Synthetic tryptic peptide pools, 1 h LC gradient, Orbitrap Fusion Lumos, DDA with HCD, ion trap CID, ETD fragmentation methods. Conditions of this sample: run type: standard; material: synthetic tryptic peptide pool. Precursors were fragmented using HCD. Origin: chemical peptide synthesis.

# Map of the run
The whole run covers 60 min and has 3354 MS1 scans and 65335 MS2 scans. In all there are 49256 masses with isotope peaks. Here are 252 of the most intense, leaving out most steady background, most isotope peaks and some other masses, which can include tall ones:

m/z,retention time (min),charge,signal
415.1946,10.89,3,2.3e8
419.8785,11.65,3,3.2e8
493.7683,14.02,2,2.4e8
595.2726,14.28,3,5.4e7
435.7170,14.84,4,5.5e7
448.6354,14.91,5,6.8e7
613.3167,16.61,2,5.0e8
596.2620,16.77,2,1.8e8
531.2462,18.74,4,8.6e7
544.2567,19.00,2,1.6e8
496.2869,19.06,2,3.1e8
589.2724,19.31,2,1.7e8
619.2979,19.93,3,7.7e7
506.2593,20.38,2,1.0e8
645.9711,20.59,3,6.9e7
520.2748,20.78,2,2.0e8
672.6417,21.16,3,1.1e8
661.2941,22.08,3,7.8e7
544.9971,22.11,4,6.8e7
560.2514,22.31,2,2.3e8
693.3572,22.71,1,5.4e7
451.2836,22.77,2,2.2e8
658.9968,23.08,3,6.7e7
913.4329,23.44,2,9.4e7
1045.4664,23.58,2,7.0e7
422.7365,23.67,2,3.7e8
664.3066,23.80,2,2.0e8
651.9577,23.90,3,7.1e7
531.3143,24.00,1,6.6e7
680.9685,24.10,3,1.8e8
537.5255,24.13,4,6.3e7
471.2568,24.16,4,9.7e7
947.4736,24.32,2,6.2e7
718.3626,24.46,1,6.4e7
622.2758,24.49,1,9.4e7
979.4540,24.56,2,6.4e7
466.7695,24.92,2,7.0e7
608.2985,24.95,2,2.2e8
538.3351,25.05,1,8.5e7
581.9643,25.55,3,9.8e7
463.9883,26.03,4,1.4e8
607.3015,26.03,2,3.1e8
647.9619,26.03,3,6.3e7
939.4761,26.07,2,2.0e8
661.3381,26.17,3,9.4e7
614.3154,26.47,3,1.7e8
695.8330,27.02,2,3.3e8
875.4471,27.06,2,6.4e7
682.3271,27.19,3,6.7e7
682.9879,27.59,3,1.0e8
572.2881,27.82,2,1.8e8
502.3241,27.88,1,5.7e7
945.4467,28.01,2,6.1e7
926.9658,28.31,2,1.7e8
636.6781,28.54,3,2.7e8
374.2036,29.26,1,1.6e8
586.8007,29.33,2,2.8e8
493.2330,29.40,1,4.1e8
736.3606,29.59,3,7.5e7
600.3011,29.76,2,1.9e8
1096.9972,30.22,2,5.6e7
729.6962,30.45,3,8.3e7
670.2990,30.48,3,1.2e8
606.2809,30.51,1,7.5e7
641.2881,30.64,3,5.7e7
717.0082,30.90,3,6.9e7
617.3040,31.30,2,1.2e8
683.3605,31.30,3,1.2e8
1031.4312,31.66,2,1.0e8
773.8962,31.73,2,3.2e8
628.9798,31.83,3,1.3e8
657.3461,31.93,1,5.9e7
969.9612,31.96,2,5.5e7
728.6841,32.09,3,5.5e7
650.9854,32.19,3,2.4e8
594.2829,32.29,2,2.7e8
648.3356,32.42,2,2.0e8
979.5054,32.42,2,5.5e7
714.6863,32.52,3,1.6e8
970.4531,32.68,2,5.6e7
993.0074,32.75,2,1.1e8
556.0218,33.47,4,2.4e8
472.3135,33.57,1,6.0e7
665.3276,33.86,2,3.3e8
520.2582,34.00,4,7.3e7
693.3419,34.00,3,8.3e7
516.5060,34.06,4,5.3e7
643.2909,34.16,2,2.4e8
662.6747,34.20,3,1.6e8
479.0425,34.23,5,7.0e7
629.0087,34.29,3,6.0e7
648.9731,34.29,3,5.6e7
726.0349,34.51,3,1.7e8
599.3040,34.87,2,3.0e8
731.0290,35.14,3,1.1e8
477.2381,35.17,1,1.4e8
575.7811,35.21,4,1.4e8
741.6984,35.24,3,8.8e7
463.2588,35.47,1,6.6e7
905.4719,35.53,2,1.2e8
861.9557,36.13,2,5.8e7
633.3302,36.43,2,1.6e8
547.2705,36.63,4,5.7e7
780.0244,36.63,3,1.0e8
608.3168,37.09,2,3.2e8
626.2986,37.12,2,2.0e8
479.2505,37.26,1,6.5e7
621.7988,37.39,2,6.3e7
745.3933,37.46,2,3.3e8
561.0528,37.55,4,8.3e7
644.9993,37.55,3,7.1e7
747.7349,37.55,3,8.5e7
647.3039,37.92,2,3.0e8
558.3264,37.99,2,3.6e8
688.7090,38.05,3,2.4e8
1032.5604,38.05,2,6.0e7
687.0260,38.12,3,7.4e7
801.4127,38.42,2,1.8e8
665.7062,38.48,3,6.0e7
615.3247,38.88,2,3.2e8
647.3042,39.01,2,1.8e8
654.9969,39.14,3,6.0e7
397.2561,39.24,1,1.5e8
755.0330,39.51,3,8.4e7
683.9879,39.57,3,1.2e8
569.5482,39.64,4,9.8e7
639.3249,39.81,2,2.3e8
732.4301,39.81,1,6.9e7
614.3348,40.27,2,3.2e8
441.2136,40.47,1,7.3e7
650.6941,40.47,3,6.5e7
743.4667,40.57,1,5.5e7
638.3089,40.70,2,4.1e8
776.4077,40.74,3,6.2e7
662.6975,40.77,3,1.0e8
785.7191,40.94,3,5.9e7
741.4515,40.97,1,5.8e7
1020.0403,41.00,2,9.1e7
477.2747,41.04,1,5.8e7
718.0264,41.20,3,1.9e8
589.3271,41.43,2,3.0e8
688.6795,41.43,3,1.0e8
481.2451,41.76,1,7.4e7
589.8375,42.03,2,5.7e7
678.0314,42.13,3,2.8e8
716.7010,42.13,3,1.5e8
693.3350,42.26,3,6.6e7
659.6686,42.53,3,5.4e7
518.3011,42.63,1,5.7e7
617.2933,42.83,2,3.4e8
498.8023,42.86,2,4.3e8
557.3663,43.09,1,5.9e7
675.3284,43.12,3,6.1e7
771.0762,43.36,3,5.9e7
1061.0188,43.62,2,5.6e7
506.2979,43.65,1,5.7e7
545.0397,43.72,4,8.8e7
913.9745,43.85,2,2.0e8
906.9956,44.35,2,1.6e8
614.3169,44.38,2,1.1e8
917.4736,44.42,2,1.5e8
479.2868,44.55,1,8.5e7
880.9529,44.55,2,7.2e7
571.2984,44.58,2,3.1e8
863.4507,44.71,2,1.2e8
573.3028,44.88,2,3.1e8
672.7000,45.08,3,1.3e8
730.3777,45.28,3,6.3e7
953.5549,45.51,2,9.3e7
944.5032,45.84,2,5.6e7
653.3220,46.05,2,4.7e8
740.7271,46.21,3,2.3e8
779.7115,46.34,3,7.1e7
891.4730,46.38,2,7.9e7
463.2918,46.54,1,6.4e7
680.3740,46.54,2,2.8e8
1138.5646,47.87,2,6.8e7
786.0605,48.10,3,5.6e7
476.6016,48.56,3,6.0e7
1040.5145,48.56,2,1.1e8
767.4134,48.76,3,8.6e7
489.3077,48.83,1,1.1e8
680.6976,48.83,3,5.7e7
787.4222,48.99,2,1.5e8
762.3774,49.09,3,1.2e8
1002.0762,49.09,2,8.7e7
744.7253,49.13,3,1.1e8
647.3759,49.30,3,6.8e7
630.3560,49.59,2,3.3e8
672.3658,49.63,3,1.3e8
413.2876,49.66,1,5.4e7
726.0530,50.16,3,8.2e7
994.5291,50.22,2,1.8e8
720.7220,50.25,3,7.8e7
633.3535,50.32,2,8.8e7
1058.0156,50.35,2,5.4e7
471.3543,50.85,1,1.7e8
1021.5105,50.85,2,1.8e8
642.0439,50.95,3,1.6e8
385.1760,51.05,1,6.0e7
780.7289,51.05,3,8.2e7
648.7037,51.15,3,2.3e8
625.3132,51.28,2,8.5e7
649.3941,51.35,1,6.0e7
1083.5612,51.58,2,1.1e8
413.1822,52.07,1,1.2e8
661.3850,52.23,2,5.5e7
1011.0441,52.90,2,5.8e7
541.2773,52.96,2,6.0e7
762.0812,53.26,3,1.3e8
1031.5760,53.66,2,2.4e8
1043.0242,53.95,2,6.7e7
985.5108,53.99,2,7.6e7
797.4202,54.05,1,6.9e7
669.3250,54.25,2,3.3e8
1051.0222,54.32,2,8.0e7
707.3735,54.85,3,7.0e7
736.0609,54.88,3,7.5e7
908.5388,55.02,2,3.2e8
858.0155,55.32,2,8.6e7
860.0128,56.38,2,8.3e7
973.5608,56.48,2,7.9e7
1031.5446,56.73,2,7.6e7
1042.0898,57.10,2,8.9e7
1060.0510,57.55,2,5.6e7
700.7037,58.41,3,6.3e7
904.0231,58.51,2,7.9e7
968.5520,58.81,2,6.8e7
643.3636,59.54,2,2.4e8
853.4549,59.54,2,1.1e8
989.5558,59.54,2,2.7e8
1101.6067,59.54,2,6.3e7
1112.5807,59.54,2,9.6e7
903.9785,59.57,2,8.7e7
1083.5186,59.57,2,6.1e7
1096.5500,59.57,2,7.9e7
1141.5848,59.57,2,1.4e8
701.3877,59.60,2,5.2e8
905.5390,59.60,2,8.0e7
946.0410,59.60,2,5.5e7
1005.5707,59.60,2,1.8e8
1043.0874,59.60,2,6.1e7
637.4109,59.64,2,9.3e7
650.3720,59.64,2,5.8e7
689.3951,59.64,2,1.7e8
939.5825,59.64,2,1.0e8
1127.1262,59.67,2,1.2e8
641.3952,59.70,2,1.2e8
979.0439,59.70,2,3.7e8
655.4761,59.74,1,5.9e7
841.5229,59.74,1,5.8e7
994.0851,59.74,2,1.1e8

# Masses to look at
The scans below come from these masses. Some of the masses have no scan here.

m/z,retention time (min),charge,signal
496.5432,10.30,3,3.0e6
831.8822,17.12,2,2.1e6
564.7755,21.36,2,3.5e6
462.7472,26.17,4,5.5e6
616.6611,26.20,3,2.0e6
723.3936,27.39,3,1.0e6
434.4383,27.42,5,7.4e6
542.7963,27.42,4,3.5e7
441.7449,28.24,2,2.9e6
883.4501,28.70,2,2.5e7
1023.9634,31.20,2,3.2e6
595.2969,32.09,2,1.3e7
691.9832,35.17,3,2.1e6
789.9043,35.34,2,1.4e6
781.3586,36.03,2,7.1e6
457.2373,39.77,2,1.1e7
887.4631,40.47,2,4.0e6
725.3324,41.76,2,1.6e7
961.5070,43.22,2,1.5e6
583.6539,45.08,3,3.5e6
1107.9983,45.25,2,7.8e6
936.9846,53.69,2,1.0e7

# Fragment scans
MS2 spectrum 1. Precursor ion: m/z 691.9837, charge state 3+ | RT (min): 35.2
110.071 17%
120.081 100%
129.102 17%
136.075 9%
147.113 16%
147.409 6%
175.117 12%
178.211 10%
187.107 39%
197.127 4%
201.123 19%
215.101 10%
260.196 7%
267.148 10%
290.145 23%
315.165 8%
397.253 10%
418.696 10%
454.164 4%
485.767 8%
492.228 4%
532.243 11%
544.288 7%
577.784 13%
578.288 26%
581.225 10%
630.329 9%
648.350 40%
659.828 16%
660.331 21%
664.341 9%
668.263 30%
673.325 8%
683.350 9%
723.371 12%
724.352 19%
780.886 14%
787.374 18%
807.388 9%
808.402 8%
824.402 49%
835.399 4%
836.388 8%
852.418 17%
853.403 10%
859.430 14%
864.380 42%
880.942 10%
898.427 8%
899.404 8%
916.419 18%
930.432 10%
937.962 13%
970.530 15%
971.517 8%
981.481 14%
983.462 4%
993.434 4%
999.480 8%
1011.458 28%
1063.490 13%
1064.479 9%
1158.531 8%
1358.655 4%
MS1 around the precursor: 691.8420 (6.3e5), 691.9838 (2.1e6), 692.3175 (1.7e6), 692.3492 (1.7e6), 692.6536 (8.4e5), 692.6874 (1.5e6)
What each peak is:
110.071,imm H
120.081,imm F
129.102,y1-H2O+
147.113,y1+
187.107,a2+
197.127,internal PV
215.101,b2+
260.196,y2+
397.253,y3+
454.164,internal NDHS
532.243,y8++
544.288,y4+
581.225,b5+
668.263,b6+
673.325,y5+
723.371,y6-CH4SO+
787.374,y6+
807.388,y13-NH3++
836.388,a8+
852.418,y7-CH4SO+
864.380,b8+
898.427,y7-H2O+
899.404,y7-NH3+
916.419,y7+
930.432,y15++
983.462,a9+
993.434,b9-H2O+
999.480,y8-CH4SO+
1011.458,b9+
1063.490,y8+
1064.479,y8+ isotope
1158.531,b10+
Match: DVNDHSPVFFENEM(+15.99)HLK
Probability correct: 99%
Other candidates: none in contention

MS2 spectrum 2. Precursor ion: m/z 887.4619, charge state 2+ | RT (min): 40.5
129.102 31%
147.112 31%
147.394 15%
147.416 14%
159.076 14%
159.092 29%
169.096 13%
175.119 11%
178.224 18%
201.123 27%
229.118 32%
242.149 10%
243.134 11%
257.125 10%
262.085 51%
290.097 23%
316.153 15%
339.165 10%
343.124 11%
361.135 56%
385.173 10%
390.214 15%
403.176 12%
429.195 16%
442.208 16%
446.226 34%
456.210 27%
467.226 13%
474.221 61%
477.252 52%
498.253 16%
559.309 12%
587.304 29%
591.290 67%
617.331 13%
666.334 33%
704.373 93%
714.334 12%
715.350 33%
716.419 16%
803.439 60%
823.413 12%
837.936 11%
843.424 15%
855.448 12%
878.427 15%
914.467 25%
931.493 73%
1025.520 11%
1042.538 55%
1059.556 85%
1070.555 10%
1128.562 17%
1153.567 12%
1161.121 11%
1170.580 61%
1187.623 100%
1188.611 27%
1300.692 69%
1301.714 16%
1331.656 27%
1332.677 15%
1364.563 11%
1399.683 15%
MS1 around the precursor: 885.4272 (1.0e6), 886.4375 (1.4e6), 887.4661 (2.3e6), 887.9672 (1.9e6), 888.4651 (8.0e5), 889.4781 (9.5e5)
What each peak is:
129.102,y1-H2O+
147.112,y1+
159.076,b2+
159.092,imm W
201.123,internal DL-CO
229.118,internal DL
242.149,internal LQ
257.125,internal QQ
290.097,internal SSD
316.153,internal SDL
343.124,b4-H2O+
361.135,b4+
390.214,y3+
403.176,internal SSDL
446.226,a5+
456.210,b5-H2O+
474.221,b5+
477.252,y4+
559.309,a6+
587.304,b6+
591.290,y5+
704.373,y6+
715.350,b7+
803.439,y7+
843.424,b8+
914.467,y8-NH3+
931.493,y8+
1042.538,y9-NH3+
1059.556,y9+
1070.555,b10+
1170.580,y10-NH3+
1187.623,y10+
1188.611,y10+ isotope
1300.692,y11+
1301.714,y11+ isotope
Match: ASSDLLQQQVLNSGWK
Probability correct: 99%
Other candidates: none in contention

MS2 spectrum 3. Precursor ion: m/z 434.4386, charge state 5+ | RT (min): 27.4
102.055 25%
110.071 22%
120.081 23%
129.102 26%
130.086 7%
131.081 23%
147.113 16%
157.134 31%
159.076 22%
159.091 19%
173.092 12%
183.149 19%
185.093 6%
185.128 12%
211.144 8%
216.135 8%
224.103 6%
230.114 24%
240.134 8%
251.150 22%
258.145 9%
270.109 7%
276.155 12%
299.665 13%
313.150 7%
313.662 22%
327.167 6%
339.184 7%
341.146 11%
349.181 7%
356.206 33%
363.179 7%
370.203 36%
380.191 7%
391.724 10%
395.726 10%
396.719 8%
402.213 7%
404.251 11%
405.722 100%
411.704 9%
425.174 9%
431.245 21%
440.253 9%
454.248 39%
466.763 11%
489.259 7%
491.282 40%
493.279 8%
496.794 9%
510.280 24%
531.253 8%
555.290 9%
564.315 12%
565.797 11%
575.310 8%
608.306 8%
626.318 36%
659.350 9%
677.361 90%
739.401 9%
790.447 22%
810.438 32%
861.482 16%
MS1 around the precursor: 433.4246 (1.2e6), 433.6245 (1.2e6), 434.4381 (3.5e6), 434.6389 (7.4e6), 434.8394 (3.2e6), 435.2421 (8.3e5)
What each peak is:
102.055,imm E
110.071,imm H
129.102,y1-H2O+
130.086,y1-NH3+
131.081,internal SA-CO
147.113,y1+
157.134,internal IA-CO
159.076,internal SA
159.091,imm W
183.149,internal PL-CO
185.128,internal IA
211.144,internal PL
216.135,internal SK
230.114,internal SAA
251.150,b2+
258.145,y2-H2O+
276.155,y2+
313.662,b5++
339.184,y5++
370.203,b6++
395.726,y6++
396.719,b7-H2O++
402.213,internal WSK
404.251,y3+
405.722,b7++
431.245,y7++
454.248,b8++
466.763,y8++
489.259,b4+
491.282,y4+
510.280,y9++
531.253,internal WSKE
565.797,y10-H2O++
575.310,b10++
608.306,b5-H2O+
626.318,b5+
659.350,y5-H2O+
677.361,y5+
739.401,b6+
790.447,y6+
810.438,b7+
861.482,y7+
Match: LHHTHIAPLESAAIWSKEK
Probability correct: 99%
Other candidates: none in contention

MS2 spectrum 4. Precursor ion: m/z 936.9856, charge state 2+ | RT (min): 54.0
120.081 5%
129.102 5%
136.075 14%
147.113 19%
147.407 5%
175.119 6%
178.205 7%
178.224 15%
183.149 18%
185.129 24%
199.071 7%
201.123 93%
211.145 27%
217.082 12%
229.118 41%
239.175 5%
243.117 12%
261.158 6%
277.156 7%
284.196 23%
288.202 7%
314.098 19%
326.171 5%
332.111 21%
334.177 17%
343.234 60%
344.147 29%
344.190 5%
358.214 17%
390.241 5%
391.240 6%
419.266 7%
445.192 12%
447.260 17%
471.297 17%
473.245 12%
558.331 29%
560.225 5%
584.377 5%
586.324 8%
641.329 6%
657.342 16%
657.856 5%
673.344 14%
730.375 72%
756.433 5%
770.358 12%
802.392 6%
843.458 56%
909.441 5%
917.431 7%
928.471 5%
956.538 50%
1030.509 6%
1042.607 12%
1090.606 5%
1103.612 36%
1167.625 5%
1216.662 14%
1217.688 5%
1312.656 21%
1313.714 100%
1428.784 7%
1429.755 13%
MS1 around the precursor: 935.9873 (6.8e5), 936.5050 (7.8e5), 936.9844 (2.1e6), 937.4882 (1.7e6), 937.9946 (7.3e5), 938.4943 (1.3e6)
What each peak is:
120.081,imm F
129.102,y1-H2O+
147.113,y1+
183.149,internal PL-CO
199.071,internal DT-H2O
201.123,a2+
211.145,internal PL
217.082,internal DT
229.118,b2+
261.158,internal LF
284.196,internal LLG
314.098,internal DTD-H2O
326.171,internal DPL
332.111,internal DTD
343.234,y3+
344.147,b3+
358.214,internal PLF
445.192,b4+
471.297,y4+
473.245,internal DPLF
558.331,y5+
560.225,b5+
584.377,internal PLFLL
673.344,y6+
730.375,y7+
770.358,b7+
843.458,y8+
917.431,b8+
928.471,p-NH3++
956.538,y9+
1030.509,b9+
1103.612,y10+
1428.784,y13+
Match: DIDTDPLFLLGDSQPVK
Probability correct: 99%
Other candidates: none in contention

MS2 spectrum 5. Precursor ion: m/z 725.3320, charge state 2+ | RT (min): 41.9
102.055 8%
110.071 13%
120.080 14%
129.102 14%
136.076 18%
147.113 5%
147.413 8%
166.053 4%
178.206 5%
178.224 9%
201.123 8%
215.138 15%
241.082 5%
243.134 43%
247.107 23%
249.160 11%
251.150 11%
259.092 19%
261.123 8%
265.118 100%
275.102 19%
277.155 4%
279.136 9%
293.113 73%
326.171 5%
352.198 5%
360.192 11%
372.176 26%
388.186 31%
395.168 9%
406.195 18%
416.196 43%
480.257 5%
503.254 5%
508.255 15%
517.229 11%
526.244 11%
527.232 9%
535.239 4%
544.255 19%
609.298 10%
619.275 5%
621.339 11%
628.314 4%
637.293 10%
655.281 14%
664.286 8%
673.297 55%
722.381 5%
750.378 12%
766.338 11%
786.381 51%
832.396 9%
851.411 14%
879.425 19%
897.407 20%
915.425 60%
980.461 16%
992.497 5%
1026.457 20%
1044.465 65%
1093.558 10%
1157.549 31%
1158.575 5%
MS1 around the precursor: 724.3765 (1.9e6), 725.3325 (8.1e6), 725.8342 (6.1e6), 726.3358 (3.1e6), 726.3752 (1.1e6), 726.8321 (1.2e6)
What each peak is:
102.055,a1+
110.071,imm H
136.076,imm Y
166.053,y1+
215.138,y2-CH4SO+
241.082,internal EE-H2O
243.134,internal LE
249.160,internal YL-CO
251.150,internal HL
259.092,internal EE
261.123,y2-H2O+
265.118,a2+
275.102,b2-H2O+
277.155,internal YL
279.136,y2+
293.113,b2+
352.198,y3-CH4SO+
372.176,internal LEE
388.186,b3-H2O+
395.168,internal EQH
406.195,b3+
416.196,y3+
480.257,y4-CH4SO+
508.255,internal IEQH
517.229,b4-H2O+
526.244,y4-H2O+
527.232,y4-NH3+
535.239,b4+
544.255,y4+
609.298,y5-CH4SO+
655.281,y5-H2O+
664.286,b5+
673.297,y5+
722.381,y6-CH4SO+
786.381,y6+
897.407,y7-H2O+
915.425,y7+
980.461,y8-CH4SO+
1026.457,y8-H2O+
1044.465,y8+
1093.558,y9-CH4SO+
1157.549,y9+
Match: EYLEEIEQHLM(+15.99)
Probability correct: 99%
Other candidates: none in contention

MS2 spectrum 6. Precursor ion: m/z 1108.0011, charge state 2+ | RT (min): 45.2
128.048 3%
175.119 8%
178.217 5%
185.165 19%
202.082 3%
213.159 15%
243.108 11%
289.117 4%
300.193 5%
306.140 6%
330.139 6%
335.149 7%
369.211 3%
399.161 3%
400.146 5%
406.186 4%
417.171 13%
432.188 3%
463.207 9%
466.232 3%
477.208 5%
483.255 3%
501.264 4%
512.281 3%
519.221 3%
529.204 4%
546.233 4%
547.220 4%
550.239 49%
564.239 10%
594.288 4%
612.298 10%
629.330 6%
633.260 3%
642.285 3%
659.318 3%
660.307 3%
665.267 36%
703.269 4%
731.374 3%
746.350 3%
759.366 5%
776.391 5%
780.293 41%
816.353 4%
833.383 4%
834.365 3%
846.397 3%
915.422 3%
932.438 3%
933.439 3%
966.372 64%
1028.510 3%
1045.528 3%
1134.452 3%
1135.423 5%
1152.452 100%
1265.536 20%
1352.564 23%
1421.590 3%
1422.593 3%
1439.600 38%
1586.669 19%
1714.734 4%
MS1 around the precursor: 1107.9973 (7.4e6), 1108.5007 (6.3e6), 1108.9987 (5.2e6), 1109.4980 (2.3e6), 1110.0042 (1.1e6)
What each peak is:
175.119,y1+
185.165,a2+
202.082,internal SN
213.159,b2+
243.108,internal NQ
289.117,internal SSN
300.193,b3+
330.139,internal SNQ
335.149,y2+
369.211,b4-H2O+
406.186,y3+
417.171,internal SSNQ
463.207,y4+
477.208,internal SNQF
483.255,b5-H2O+
501.264,b5+
550.239,y5+
612.298,b6-NH3+
629.330,b6+
665.267,y6+
759.366,b7-NH3+
776.391,b7+
780.293,y7+
846.397,b8-NH3+
932.438,b9-H2O+
933.439,b9-NH3+
966.372,y8+
1045.528,b10-H2O+
1134.452,y9-H2O+
1135.423,y9-NH3+
1152.452,y9+
1265.536,y10+
1352.564,y11+
1421.590,y12-H2O+
1422.593,y12-H2O+ isotope
1439.600,y12+
1586.669,y13+
1714.734,y14+
Match: LVSSNQFSSIWWDDSGAC(+57.02)R
Probability correct: 99%
Other candidates: none in contention

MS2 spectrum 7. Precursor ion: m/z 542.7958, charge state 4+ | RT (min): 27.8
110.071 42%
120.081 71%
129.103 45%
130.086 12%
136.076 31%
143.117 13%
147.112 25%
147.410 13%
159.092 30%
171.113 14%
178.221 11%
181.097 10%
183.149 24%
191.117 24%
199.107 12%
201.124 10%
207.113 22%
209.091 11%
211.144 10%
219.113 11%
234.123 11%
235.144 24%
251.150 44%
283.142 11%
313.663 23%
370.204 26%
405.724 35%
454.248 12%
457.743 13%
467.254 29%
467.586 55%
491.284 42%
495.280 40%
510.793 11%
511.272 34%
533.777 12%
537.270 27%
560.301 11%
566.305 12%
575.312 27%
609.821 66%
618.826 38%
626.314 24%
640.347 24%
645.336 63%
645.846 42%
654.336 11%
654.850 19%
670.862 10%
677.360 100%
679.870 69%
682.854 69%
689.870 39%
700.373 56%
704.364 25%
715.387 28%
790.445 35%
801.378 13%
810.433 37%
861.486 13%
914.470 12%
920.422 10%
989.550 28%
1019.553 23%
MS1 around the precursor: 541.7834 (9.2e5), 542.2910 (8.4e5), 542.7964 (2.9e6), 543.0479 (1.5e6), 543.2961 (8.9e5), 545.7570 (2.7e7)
Same neutral mass as scan 3, at another charge and at about the same time. The peaks in common include scan 3's b7++, b8++, b10++, y1+, y4+, y5+, y6+ and y7+.
What each peak is:
110.071,imm H
129.103,y1-H2O+
130.086,y1-NH3+
147.112,y1+
159.092,imm W
183.149,internal PL-CO
211.144,internal PL
251.150,b2+
313.663,b5++
370.204,b6++
405.724,b7++
454.248,b8++
491.284,y4+
510.793,b9++
566.305,b10-H2O++
575.312,b10++
609.821,b11-H2O++
618.826,b11++
626.314,b5+
645.336,b12-H2O++
645.846,b12-H2O++ isotope
654.336,b12++
670.862,y12-H2O++
677.360,y5+
679.870,y12++
689.870,b13++
715.387,y13++
790.445,y6+
810.433,b7+
861.486,y7+
1019.553,y9+
Match: LHHTHIAPLESAAIWSKEK
Probability correct: 99%
Other candidates: none in contention

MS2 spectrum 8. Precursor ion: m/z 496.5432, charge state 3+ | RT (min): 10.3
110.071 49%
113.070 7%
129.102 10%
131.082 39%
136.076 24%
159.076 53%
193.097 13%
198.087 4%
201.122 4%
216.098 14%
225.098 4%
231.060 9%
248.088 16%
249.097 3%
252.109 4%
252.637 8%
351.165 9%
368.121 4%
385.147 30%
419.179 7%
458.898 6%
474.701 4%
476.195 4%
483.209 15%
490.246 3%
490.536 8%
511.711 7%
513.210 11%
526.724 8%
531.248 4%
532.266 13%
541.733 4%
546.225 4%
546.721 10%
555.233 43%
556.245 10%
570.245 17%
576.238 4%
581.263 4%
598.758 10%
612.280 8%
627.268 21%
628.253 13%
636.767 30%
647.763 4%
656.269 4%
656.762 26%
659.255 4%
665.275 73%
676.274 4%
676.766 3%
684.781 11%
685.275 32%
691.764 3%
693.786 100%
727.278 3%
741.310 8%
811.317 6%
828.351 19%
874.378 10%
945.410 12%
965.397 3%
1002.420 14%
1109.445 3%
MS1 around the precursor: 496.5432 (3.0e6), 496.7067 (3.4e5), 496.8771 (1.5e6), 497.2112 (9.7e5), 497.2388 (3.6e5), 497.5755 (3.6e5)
What each peak is:
110.071,imm H
131.082,a2+
136.076,imm Y
159.076,b2+
198.087,b3-H2O+
216.098,b3+
225.098,internal SH
231.060,y2-NH3+
248.088,y2+
252.109,internal HN
368.121,y3-NH3+
385.147,y3+
474.701,y8-NH3++
483.209,y8++
490.536,p-H2O+++
513.210,y4+
526.724,y9++
546.225,y10-H2O++
546.721,y10-NH3++
555.233,y10++
612.280,y5+
628.253,y11-NH3++
636.767,y11++
656.269,y12-H2O++
656.762,y12-NH3++
665.275,y12++
684.781,y13-H2O++
685.275,y13-NH3++
693.786,y13++
741.310,y6+
811.317,y7-NH3+
828.351,y7+
965.397,y8+
1109.445,y10+
Match: TGGYGSHSEVQHND
Probability correct: 99%
Other candidates: none in contention

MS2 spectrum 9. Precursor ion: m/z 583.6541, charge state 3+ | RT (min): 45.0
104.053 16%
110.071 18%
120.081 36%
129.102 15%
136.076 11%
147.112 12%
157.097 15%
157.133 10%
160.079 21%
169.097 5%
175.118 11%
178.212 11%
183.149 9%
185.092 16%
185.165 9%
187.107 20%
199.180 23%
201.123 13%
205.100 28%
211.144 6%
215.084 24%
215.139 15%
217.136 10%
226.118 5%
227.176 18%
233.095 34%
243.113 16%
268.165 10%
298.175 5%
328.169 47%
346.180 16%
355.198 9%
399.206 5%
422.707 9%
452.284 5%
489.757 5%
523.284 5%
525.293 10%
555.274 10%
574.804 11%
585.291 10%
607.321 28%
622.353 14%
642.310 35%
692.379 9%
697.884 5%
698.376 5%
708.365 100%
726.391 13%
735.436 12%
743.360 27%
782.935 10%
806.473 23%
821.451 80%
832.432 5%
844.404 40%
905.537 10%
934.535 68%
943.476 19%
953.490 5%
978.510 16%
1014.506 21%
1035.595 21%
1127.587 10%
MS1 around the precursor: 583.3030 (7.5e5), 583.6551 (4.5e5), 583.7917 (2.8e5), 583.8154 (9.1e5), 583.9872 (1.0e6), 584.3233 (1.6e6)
What each peak is:
110.071,imm H
175.118,y1+
183.149,a2+
211.144,b2+
268.165,b3+
355.198,b4+
399.206,y3+
422.707,y7++
452.284,internal PAVLA
523.284,b6+
585.291,y4+
622.353,b7+
642.310,y5+
697.884,y13++
698.376,y13++ isotope
735.436,b8+
743.360,y6+
806.473,b9+
844.404,y7+
905.537,b10+
943.476,y8+
1014.506,y9+
1127.587,y10+
Match: PLGSPAVLAVTTGWSHR
Probability correct: 99%
Other candidates: none in contention

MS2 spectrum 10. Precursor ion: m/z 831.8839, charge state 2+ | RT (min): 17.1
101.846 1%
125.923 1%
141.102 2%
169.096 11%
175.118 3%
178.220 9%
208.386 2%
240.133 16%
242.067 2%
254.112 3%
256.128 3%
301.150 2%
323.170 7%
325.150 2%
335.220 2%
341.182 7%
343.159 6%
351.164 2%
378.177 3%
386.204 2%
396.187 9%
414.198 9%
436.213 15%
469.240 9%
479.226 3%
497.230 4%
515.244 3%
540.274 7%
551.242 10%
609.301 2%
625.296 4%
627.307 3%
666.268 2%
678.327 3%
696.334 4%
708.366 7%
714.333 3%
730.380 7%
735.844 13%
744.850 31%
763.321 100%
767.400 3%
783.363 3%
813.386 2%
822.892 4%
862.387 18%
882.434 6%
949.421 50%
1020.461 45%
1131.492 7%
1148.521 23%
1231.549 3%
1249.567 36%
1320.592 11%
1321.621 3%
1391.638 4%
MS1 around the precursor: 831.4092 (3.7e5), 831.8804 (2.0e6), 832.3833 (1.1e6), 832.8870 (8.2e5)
What each peak is:
141.102,internal PA-CO
169.096,internal PA
175.118,y1+
240.133,internal PAA
254.112,b3-H2O+
256.128,internal SPA
301.150,internal ATQ
325.150,b4-H2O+
341.182,internal PAAT
343.159,b4+
386.204,a5+
396.187,b5-H2O+
414.198,b5+
436.213,y4+
469.240,internal PAATQ
497.230,b6-H2O+
515.244,b6+
540.274,internal PAATQA
551.242,y5+
625.296,y12++
666.268,y6+
696.334,y14++
714.333,b8+
735.844,y15-H2O++
744.850,y15++
763.321,y7+
783.363,b9-H2O+
862.387,y8+
882.434,b10-H2O+
949.421,y9+
1020.461,y10+
1131.492,y11-NH3+
1148.521,y11+
1231.549,y12-H2O+
1249.567,y12+
1320.592,y13+
1391.638,y14+
Match: SSPAATQASVPDDSSSR
Probability correct: 99%
Other candidates: none in contention

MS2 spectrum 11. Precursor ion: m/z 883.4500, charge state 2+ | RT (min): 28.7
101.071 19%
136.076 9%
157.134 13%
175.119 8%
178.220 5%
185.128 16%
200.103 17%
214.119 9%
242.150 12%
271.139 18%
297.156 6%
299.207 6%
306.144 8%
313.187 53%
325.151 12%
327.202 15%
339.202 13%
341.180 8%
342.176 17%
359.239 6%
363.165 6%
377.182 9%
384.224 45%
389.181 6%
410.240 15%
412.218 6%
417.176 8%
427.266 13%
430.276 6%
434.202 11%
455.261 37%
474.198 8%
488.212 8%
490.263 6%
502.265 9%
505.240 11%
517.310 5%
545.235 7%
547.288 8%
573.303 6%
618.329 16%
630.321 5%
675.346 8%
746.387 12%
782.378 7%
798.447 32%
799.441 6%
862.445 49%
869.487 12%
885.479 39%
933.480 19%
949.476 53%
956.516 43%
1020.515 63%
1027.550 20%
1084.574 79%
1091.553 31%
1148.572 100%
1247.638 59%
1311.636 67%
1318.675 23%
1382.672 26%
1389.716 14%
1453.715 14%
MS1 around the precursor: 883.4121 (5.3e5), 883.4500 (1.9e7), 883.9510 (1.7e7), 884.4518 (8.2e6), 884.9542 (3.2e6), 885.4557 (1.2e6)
What each peak is:
101.071,imm Q
136.076,imm Y
175.119,y1+
242.150,b2+
271.139,internal QAA
306.144,internal AAY
313.187,b3+
359.239,y3+
363.165,internal AAYG
384.224,b4+
417.176,internal PSMT
430.276,y4+
434.202,internal QAAY
517.310,y5+
547.288,b5+
675.346,b7+
933.480,y9+
1091.553,y11+
1382.672,y14+
1453.715,y15+
Match: LQAAYGASAPSMTSAALR
Probability correct: 80%
Other candidates: LQAAYGAASPSMTSAALR (prob. 10%); LQAAYAGSAPSMTSAALR (prob. 10%)

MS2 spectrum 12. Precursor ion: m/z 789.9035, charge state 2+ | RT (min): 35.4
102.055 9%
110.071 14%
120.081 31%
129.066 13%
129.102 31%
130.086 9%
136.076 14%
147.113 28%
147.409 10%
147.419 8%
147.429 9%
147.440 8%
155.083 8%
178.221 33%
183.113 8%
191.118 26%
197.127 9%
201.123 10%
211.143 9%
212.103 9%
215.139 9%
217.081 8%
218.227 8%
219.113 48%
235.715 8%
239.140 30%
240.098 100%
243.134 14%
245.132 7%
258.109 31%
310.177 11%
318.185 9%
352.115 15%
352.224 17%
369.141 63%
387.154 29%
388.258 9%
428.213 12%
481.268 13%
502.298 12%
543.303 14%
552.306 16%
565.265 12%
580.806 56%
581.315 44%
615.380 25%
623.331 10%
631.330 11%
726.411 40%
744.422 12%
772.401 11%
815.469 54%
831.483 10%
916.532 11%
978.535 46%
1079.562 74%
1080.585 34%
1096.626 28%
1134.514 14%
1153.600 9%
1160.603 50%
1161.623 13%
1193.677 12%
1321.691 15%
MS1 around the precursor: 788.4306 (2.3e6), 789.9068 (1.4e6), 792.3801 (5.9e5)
What each peak is:
102.055,a1+
129.102,y1-H2O+
130.086,y1-NH3+
136.076,imm Y
147.113,y1+
197.127,internal IT-H2O
215.139,internal IT
240.098,b2-H2O+
243.134,internal EI
258.109,b2+
369.141,b3-H2O+
387.154,b3+
388.258,y3+
428.213,internal AELN
481.268,y8-NH3++
502.298,y4+
615.380,y5+
726.411,y6-H2O+
744.422,y6+
815.469,y7+
978.535,y8+
1079.562,y9+
1321.691,y11+
Match: EQEITYAELNLQK
Probability correct: 99%
Other candidates: none in contention

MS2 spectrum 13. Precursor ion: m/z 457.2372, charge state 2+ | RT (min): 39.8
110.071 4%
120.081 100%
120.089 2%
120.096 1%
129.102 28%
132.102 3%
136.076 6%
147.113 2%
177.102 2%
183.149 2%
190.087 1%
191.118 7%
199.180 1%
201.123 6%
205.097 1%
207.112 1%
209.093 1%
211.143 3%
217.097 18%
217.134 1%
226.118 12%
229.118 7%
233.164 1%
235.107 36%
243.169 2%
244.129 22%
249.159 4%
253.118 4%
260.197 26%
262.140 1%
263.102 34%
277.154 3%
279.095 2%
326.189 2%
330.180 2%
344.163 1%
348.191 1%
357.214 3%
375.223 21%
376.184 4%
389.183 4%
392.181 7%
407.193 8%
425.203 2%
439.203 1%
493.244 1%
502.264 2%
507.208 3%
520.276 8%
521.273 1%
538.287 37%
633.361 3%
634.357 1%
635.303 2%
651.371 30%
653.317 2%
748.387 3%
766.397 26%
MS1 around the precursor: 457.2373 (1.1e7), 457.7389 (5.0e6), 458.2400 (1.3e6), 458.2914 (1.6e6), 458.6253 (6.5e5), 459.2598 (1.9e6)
What each peak is:
120.081,imm F
132.102,y1+
136.076,imm Y
201.123,internal DI-CO
229.118,internal DI
235.107,a2+
243.169,y2-NH3+
244.129,internal DK
249.159,internal IY-CO
260.197,y2+
263.102,b2+
277.154,internal IY
279.095,internal YD
326.189,y5++
348.191,a3+
357.214,y3-H2O+
375.223,y3+
376.184,b3+
392.181,internal DIY
407.193,internal YDK
507.208,internal DIYD
520.276,y4-H2O+
521.273,y4-H2O+ isotope
538.287,y4+
633.361,y5-H2O+
634.357,y5-H2O+ isotope
651.371,y5+
748.387,y6-H2O+
766.397,y6+
Match: FDIYDKL
Probability correct: 99%
Other candidates: none in contention

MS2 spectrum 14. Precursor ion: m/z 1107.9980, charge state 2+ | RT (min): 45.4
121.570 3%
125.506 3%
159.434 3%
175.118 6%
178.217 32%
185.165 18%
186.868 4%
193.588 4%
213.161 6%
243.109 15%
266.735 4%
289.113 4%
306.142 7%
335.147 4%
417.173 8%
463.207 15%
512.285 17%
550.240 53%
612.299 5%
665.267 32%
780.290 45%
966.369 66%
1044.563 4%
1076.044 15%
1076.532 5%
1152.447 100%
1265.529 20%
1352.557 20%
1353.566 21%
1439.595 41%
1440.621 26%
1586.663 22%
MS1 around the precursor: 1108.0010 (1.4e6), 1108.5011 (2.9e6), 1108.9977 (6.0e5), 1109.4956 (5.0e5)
Same precursor as scan 6 and at about the same time. Shared peaks include scan 6's y6+, y7+, y8+, y9+, y10+, y11+, y12+ and y13+.
What each peak is:
175.118,y1+
185.165,a2+
213.161,b2+
243.109,internal NQ
289.113,internal SSN
335.147,y2+
417.173,internal SSNQ
463.207,y4+
550.240,y5+
612.299,b6-NH3+
665.267,y6+
780.290,y7+
966.369,y8+
1152.447,y9+
1265.529,y10+
1352.557,y11+
1353.566,y11+ isotope
1439.595,y12+
1440.621,y12+ isotope
1586.663,y13+
Match: LVSSNQFSSIWWDDSGAC(+57.02)R
Probability correct: 99%
Other candidates: none in contention

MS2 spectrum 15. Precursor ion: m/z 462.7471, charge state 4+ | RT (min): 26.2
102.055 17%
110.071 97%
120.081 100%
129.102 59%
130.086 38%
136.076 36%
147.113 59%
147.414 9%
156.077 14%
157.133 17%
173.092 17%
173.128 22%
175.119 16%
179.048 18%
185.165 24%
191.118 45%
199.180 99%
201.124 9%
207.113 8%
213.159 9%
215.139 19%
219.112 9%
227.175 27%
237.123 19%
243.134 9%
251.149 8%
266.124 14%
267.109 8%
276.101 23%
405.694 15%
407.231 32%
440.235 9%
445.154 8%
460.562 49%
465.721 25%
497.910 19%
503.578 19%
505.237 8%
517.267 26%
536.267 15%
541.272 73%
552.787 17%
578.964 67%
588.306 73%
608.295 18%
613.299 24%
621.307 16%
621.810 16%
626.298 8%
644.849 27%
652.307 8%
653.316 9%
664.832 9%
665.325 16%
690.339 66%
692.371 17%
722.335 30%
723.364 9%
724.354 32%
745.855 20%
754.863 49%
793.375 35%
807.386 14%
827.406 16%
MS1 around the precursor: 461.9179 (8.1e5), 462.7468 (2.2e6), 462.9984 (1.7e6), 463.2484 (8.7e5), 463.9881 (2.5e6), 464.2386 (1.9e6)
What each peak is:
102.055,imm E
110.071,imm H
129.102,y1-H2O+
130.086,y1-NH3+
136.076,imm Y
147.113,y1+
199.180,a2+
215.139,internal IE-CO
227.175,b2+
243.134,internal IE
251.149,internal LH
266.124,internal HQ
267.109,internal EH
407.231,y3+
460.562,y12+++
465.721,y8++
503.578,y13+++
536.267,y4+
541.272,y14+++
578.964,y15+++
613.299,y11-NH3++
621.810,y11++
690.339,y12++
722.335,y6+
745.855,y13-H2O++
754.863,y13++
793.375,y7+
Match: LLIEHQALHAGEEPYK
Probability correct: 99%
Other candidates: none in contention

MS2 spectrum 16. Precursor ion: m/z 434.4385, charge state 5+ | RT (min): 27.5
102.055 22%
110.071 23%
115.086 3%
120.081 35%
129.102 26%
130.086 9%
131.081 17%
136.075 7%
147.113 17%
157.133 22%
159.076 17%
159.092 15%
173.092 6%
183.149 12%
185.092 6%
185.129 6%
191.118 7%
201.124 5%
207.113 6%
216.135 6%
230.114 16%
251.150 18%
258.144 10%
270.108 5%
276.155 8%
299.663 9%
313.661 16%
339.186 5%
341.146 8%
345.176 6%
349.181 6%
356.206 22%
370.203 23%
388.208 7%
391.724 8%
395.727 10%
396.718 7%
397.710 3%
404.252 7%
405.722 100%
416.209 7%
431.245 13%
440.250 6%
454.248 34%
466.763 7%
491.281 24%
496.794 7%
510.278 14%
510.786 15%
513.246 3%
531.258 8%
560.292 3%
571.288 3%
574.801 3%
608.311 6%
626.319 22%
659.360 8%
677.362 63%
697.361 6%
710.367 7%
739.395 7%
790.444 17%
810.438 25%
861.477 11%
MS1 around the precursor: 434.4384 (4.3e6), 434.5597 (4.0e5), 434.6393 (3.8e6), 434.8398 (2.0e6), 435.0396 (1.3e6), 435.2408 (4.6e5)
The same precursor as scan 3 and at about the same time. The peaks in common include that scan's y5+, y5++, y6+, y6++, y7+, y7++, y8++ and y9++.
What each peak is:
102.055,imm E
110.071,imm H
129.102,y1-H2O+
130.086,y1-NH3+
131.081,internal SA-CO
147.113,y1+
157.133,internal IA-CO
159.076,internal SA
159.092,imm W
185.129,internal IA
216.135,internal SK
230.114,internal SAA
251.150,b2+
258.144,y2-H2O+
276.155,y2+
313.661,b5++
339.186,y5++
345.176,internal SKE
370.203,b6++
388.208,b3+
395.727,y6++
396.718,b7-H2O++
404.252,y3+
405.722,b7++
431.245,y7++
454.248,b8++
466.763,y8++
491.281,y4+
510.278,y9++
510.786,b9++
531.258,internal WSKE
574.801,y10++
608.311,b5-H2O+
626.319,b5+
677.362,y5+
739.395,b6+
790.444,y6+
810.438,b7+
861.477,y7+
Match: LHHTHIAPLESAAIWSKEK
Probability correct: 99%
Other candidates: none in contention

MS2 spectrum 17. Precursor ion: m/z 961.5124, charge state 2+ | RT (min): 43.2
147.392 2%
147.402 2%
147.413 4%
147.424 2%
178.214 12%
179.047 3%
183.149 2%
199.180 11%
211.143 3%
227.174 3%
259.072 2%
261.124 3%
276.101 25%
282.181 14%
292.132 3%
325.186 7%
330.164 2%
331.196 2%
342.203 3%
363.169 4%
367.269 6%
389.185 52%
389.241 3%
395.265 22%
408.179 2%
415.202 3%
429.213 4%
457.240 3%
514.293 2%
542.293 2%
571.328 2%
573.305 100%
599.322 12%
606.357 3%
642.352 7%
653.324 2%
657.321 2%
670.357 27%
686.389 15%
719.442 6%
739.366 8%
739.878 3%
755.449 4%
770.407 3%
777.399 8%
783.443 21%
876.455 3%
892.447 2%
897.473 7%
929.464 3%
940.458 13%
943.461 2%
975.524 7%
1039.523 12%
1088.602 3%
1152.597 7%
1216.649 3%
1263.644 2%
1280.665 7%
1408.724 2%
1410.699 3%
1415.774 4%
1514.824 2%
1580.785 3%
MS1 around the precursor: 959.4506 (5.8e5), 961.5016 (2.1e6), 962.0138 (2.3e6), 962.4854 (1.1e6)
What each peak is:
199.180,a2+
227.174,b2+
342.203,b3+
408.179,y3+
514.293,b5+
642.352,b6+
770.407,b7+
777.399,y6+
876.455,y7-CH4SO+
940.458,y7+
975.524,y8-CH4SO+
1039.523,y8+
1088.602,y9-CH4SO+
1152.597,y9+
1263.644,y10-NH3+
1280.665,y10+
1408.724,y11+
1415.774,b12+
1514.824,b13+
1580.785,y13+
Match: LLDTAQQIVYRNVM(+15.99)LE
Probability correct: 90%
Other candidates: none in contention

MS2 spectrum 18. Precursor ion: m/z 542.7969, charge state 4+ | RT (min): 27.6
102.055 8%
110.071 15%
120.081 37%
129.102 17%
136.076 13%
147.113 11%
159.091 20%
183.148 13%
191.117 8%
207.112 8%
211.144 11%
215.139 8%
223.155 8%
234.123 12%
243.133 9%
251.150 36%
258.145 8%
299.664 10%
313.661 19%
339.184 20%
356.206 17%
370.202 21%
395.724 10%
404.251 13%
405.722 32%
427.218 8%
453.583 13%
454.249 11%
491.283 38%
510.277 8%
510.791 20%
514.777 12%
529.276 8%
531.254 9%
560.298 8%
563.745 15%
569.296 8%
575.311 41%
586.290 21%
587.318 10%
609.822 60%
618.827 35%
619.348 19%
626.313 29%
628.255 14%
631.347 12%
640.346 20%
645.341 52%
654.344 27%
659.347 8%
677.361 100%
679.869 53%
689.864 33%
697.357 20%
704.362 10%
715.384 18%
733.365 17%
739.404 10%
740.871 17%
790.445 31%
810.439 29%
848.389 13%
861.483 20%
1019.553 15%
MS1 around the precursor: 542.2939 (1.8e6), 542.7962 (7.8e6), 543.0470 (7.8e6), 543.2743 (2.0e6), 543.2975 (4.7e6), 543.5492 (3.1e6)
The same neutral mass as scan 3, at another charge and at about the same time. The peaks in common include that scan's y3+, y4+, y5+, y5++, y6+, y6++, y7+ and y9++.
What each peak is:
102.055,imm E
110.071,imm H
129.102,y1-H2O+
147.113,y1+
159.091,imm W
183.148,internal PL-CO
211.144,internal PL
215.139,internal LE-CO
223.155,a2+
243.133,internal LE
251.150,b2+
258.145,y2-H2O+
313.661,b5++
339.184,y5++
370.202,b6++
395.724,y6++
404.251,y3+
405.722,b7++
427.218,internal PLES
453.583,y12+++
454.249,b8++
491.283,y4+
510.277,y9++
510.791,b9++
531.254,internal WSKE
569.296,internal PLESAA
575.311,b10++
609.822,b11-H2O++
618.827,b11++
626.313,b5+
631.347,y11++
645.341,b12-H2O++
654.344,b12++
659.347,y5-H2O+
677.361,y5+
679.869,y12++
689.864,b13++
715.384,y13++
739.404,b6+
790.445,y6+
810.439,b7+
861.483,y7+
1019.553,y9+
Match: LHHTHIAPLESAAIWSKEK
Probability correct: 99%
Other candidates: none in contention

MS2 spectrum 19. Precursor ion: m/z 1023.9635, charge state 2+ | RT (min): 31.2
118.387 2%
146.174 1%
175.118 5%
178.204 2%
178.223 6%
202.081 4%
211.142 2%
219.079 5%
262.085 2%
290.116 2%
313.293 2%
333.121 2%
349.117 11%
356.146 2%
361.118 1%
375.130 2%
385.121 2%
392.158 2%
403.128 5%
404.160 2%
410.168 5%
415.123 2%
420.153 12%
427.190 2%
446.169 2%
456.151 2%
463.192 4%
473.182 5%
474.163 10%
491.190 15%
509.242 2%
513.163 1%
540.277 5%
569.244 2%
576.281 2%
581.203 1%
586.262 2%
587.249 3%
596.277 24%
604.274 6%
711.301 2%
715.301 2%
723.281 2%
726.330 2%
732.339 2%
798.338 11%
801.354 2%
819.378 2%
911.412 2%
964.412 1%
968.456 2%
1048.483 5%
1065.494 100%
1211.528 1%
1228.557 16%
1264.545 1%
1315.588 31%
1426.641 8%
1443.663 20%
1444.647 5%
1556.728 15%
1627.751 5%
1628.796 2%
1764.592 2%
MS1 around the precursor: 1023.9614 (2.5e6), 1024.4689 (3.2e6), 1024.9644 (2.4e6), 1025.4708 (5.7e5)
What each peak is:
175.118,y1+
202.081,b2+
219.079,internal M(+15.99)A
262.085,internal NM(+15.99)
290.116,internal M(+15.99)AA
333.121,internal NM(+15.99)A
349.117,b3+
392.158,a4+
403.128,b4-NH3+
404.160,internal NM(+15.99)AA
420.153,b4+
427.190,b5-CH4SO+
463.192,a5+
473.182,b5-H2O+
474.163,b5-NH3+
491.190,b5+
509.242,y4+
540.277,b6-CH4SO+
576.281,a6+
586.262,b6-H2O+
587.249,b6-NH3+
596.277,y5+
604.274,b6+
711.301,y6+
715.301,b7-NH3+
732.339,b7+
798.338,y7+
801.354,b8-H2O+
911.412,y8+
964.412,b9-H2O+
1065.494,y10+
1211.528,y11-NH3+
1228.557,y11+
1315.588,y12+
1556.728,y14+
1627.751,y15+
Match: SNM(+15.99)AALQSYPGLSDSGYNR
Probability correct: 99%
Other candidates: none in contention

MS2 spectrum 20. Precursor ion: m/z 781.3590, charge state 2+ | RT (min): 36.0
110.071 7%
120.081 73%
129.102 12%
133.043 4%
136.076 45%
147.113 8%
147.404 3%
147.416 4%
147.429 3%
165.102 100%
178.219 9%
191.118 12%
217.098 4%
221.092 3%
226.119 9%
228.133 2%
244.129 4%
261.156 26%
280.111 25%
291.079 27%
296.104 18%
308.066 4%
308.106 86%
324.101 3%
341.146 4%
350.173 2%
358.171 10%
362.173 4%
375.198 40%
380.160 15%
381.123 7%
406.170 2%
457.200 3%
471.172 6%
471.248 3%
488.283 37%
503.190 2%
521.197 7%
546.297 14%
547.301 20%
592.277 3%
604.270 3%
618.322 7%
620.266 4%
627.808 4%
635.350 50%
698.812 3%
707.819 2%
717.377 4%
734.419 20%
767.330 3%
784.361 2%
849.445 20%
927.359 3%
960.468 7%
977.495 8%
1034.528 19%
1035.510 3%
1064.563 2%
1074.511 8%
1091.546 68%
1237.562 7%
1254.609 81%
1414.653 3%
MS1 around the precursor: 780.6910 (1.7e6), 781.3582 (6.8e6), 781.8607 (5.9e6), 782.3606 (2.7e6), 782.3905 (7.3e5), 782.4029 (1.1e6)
What each peak is:
120.081,imm F
129.102,y1-H2O+
133.043,imm C(cam)
136.076,imm Y
147.113,y1+
221.092,internal YG
228.133,internal LN
244.129,y2-NH3+
261.156,y2+
280.111,a2+
296.104,internal C(+57.02)Y-CO
308.106,b2+
324.101,internal C(+57.02)Y
358.171,y3-NH3+
362.173,internal DVF
375.198,y3+
381.123,internal C(+57.02)YG
406.170,internal YGGQ
471.172,b3+
488.283,y4+
618.322,y5-NH3+
627.808,y11++
635.350,y5+
698.812,y12-H2O++
707.819,y12++
734.419,y6+
849.445,y7+
927.359,b8+
977.495,y8+
1034.528,y9+
1074.511,y10-NH3+
1091.546,y10+
1254.609,y11+
1414.653,y12+
Match: FC(+57.02)YGGQDVFLNNK
Probability correct: 99%
Other candidates: none in contention

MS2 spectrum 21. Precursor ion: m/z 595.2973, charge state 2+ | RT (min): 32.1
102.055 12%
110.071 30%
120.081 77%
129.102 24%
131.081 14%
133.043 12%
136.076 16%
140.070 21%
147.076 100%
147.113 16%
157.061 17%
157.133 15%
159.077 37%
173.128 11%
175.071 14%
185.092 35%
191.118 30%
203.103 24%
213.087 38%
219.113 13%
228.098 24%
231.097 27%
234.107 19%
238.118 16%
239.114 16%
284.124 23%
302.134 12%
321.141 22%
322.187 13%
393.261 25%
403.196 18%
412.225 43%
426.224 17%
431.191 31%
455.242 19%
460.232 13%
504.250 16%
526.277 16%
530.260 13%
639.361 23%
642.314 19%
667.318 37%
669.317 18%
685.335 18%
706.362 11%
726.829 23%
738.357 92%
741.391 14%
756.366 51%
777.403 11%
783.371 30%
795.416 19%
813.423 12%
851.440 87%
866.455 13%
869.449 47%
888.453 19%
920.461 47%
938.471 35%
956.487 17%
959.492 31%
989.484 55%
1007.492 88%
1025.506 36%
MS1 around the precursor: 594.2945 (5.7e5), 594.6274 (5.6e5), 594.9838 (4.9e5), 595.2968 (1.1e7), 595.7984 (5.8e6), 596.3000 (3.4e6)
What each peak is:
102.055,a1+
110.071,imm H
120.081,imm F
131.081,internal SA-CO
147.076,y2+
157.061,internal SS-H2O
159.077,internal SA
175.071,internal SS
191.118,internal AF-CO
203.103,a2+
213.087,b2-H2O+
219.113,internal AF
231.097,b2+
234.107,y3+
284.124,b3-H2O+
302.134,b3+
321.141,y4+
322.187,internal HAI
426.224,b8-H2O++
431.191,b4-H2O+
455.242,internal AFVH
530.260,b5-H2O+
642.314,y7+
667.318,b6-H2O+
685.335,b6+
738.357,b7-H2O+
741.391,y8+
756.366,b7+
851.440,b8-H2O+
869.449,b8+
888.453,y9+
938.471,b9-H2O+
956.487,b9+
959.492,y10+
1025.506,b10-H2O+
Match: ETAFVHAISSAG
Probability correct: 99%
Other candidates: none in contention

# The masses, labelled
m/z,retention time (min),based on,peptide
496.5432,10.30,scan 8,TGGYGSHSEVQHND
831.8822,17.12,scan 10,SSPAATQASVPDDSSSR
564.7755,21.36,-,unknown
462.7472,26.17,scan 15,LLIEHQALHAGEEPYK
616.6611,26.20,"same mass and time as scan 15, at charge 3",LLIEHQALHAGEEPYK
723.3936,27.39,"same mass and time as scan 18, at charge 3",LHHTHIAPLESAAIWSKEK
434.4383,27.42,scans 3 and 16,LHHTHIAPLESAAIWSKEK
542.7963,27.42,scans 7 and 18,LHHTHIAPLESAAIWSKEK
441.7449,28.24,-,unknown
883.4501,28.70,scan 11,LQAAYGASAPSMTSAALR (uncertain)
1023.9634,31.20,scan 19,SNM(+15.99)AALQSYPGLSDSGYNR
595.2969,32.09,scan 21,ETAFVHAISSAG
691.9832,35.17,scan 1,DVNDHSPVFFENEM(+15.99)HLK
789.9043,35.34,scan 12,EQEITYAELNLQK
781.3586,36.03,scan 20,FC(+57.02)YGGQDVFLNNK
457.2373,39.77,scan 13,FDIYDKL
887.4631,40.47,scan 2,ASSDLLQQQVLNSGWK
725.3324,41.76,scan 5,EYLEEIEQHLM(+15.99)
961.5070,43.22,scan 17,LLDTAQQIVYRNVM(+15.99)LE
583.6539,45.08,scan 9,PLGSPAVLAVTTGWSHR
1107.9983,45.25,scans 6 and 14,LVSSNQFSSIWWDDSGAC(+57.02)R
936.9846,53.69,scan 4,DIDTDPLFLLGDSQPVK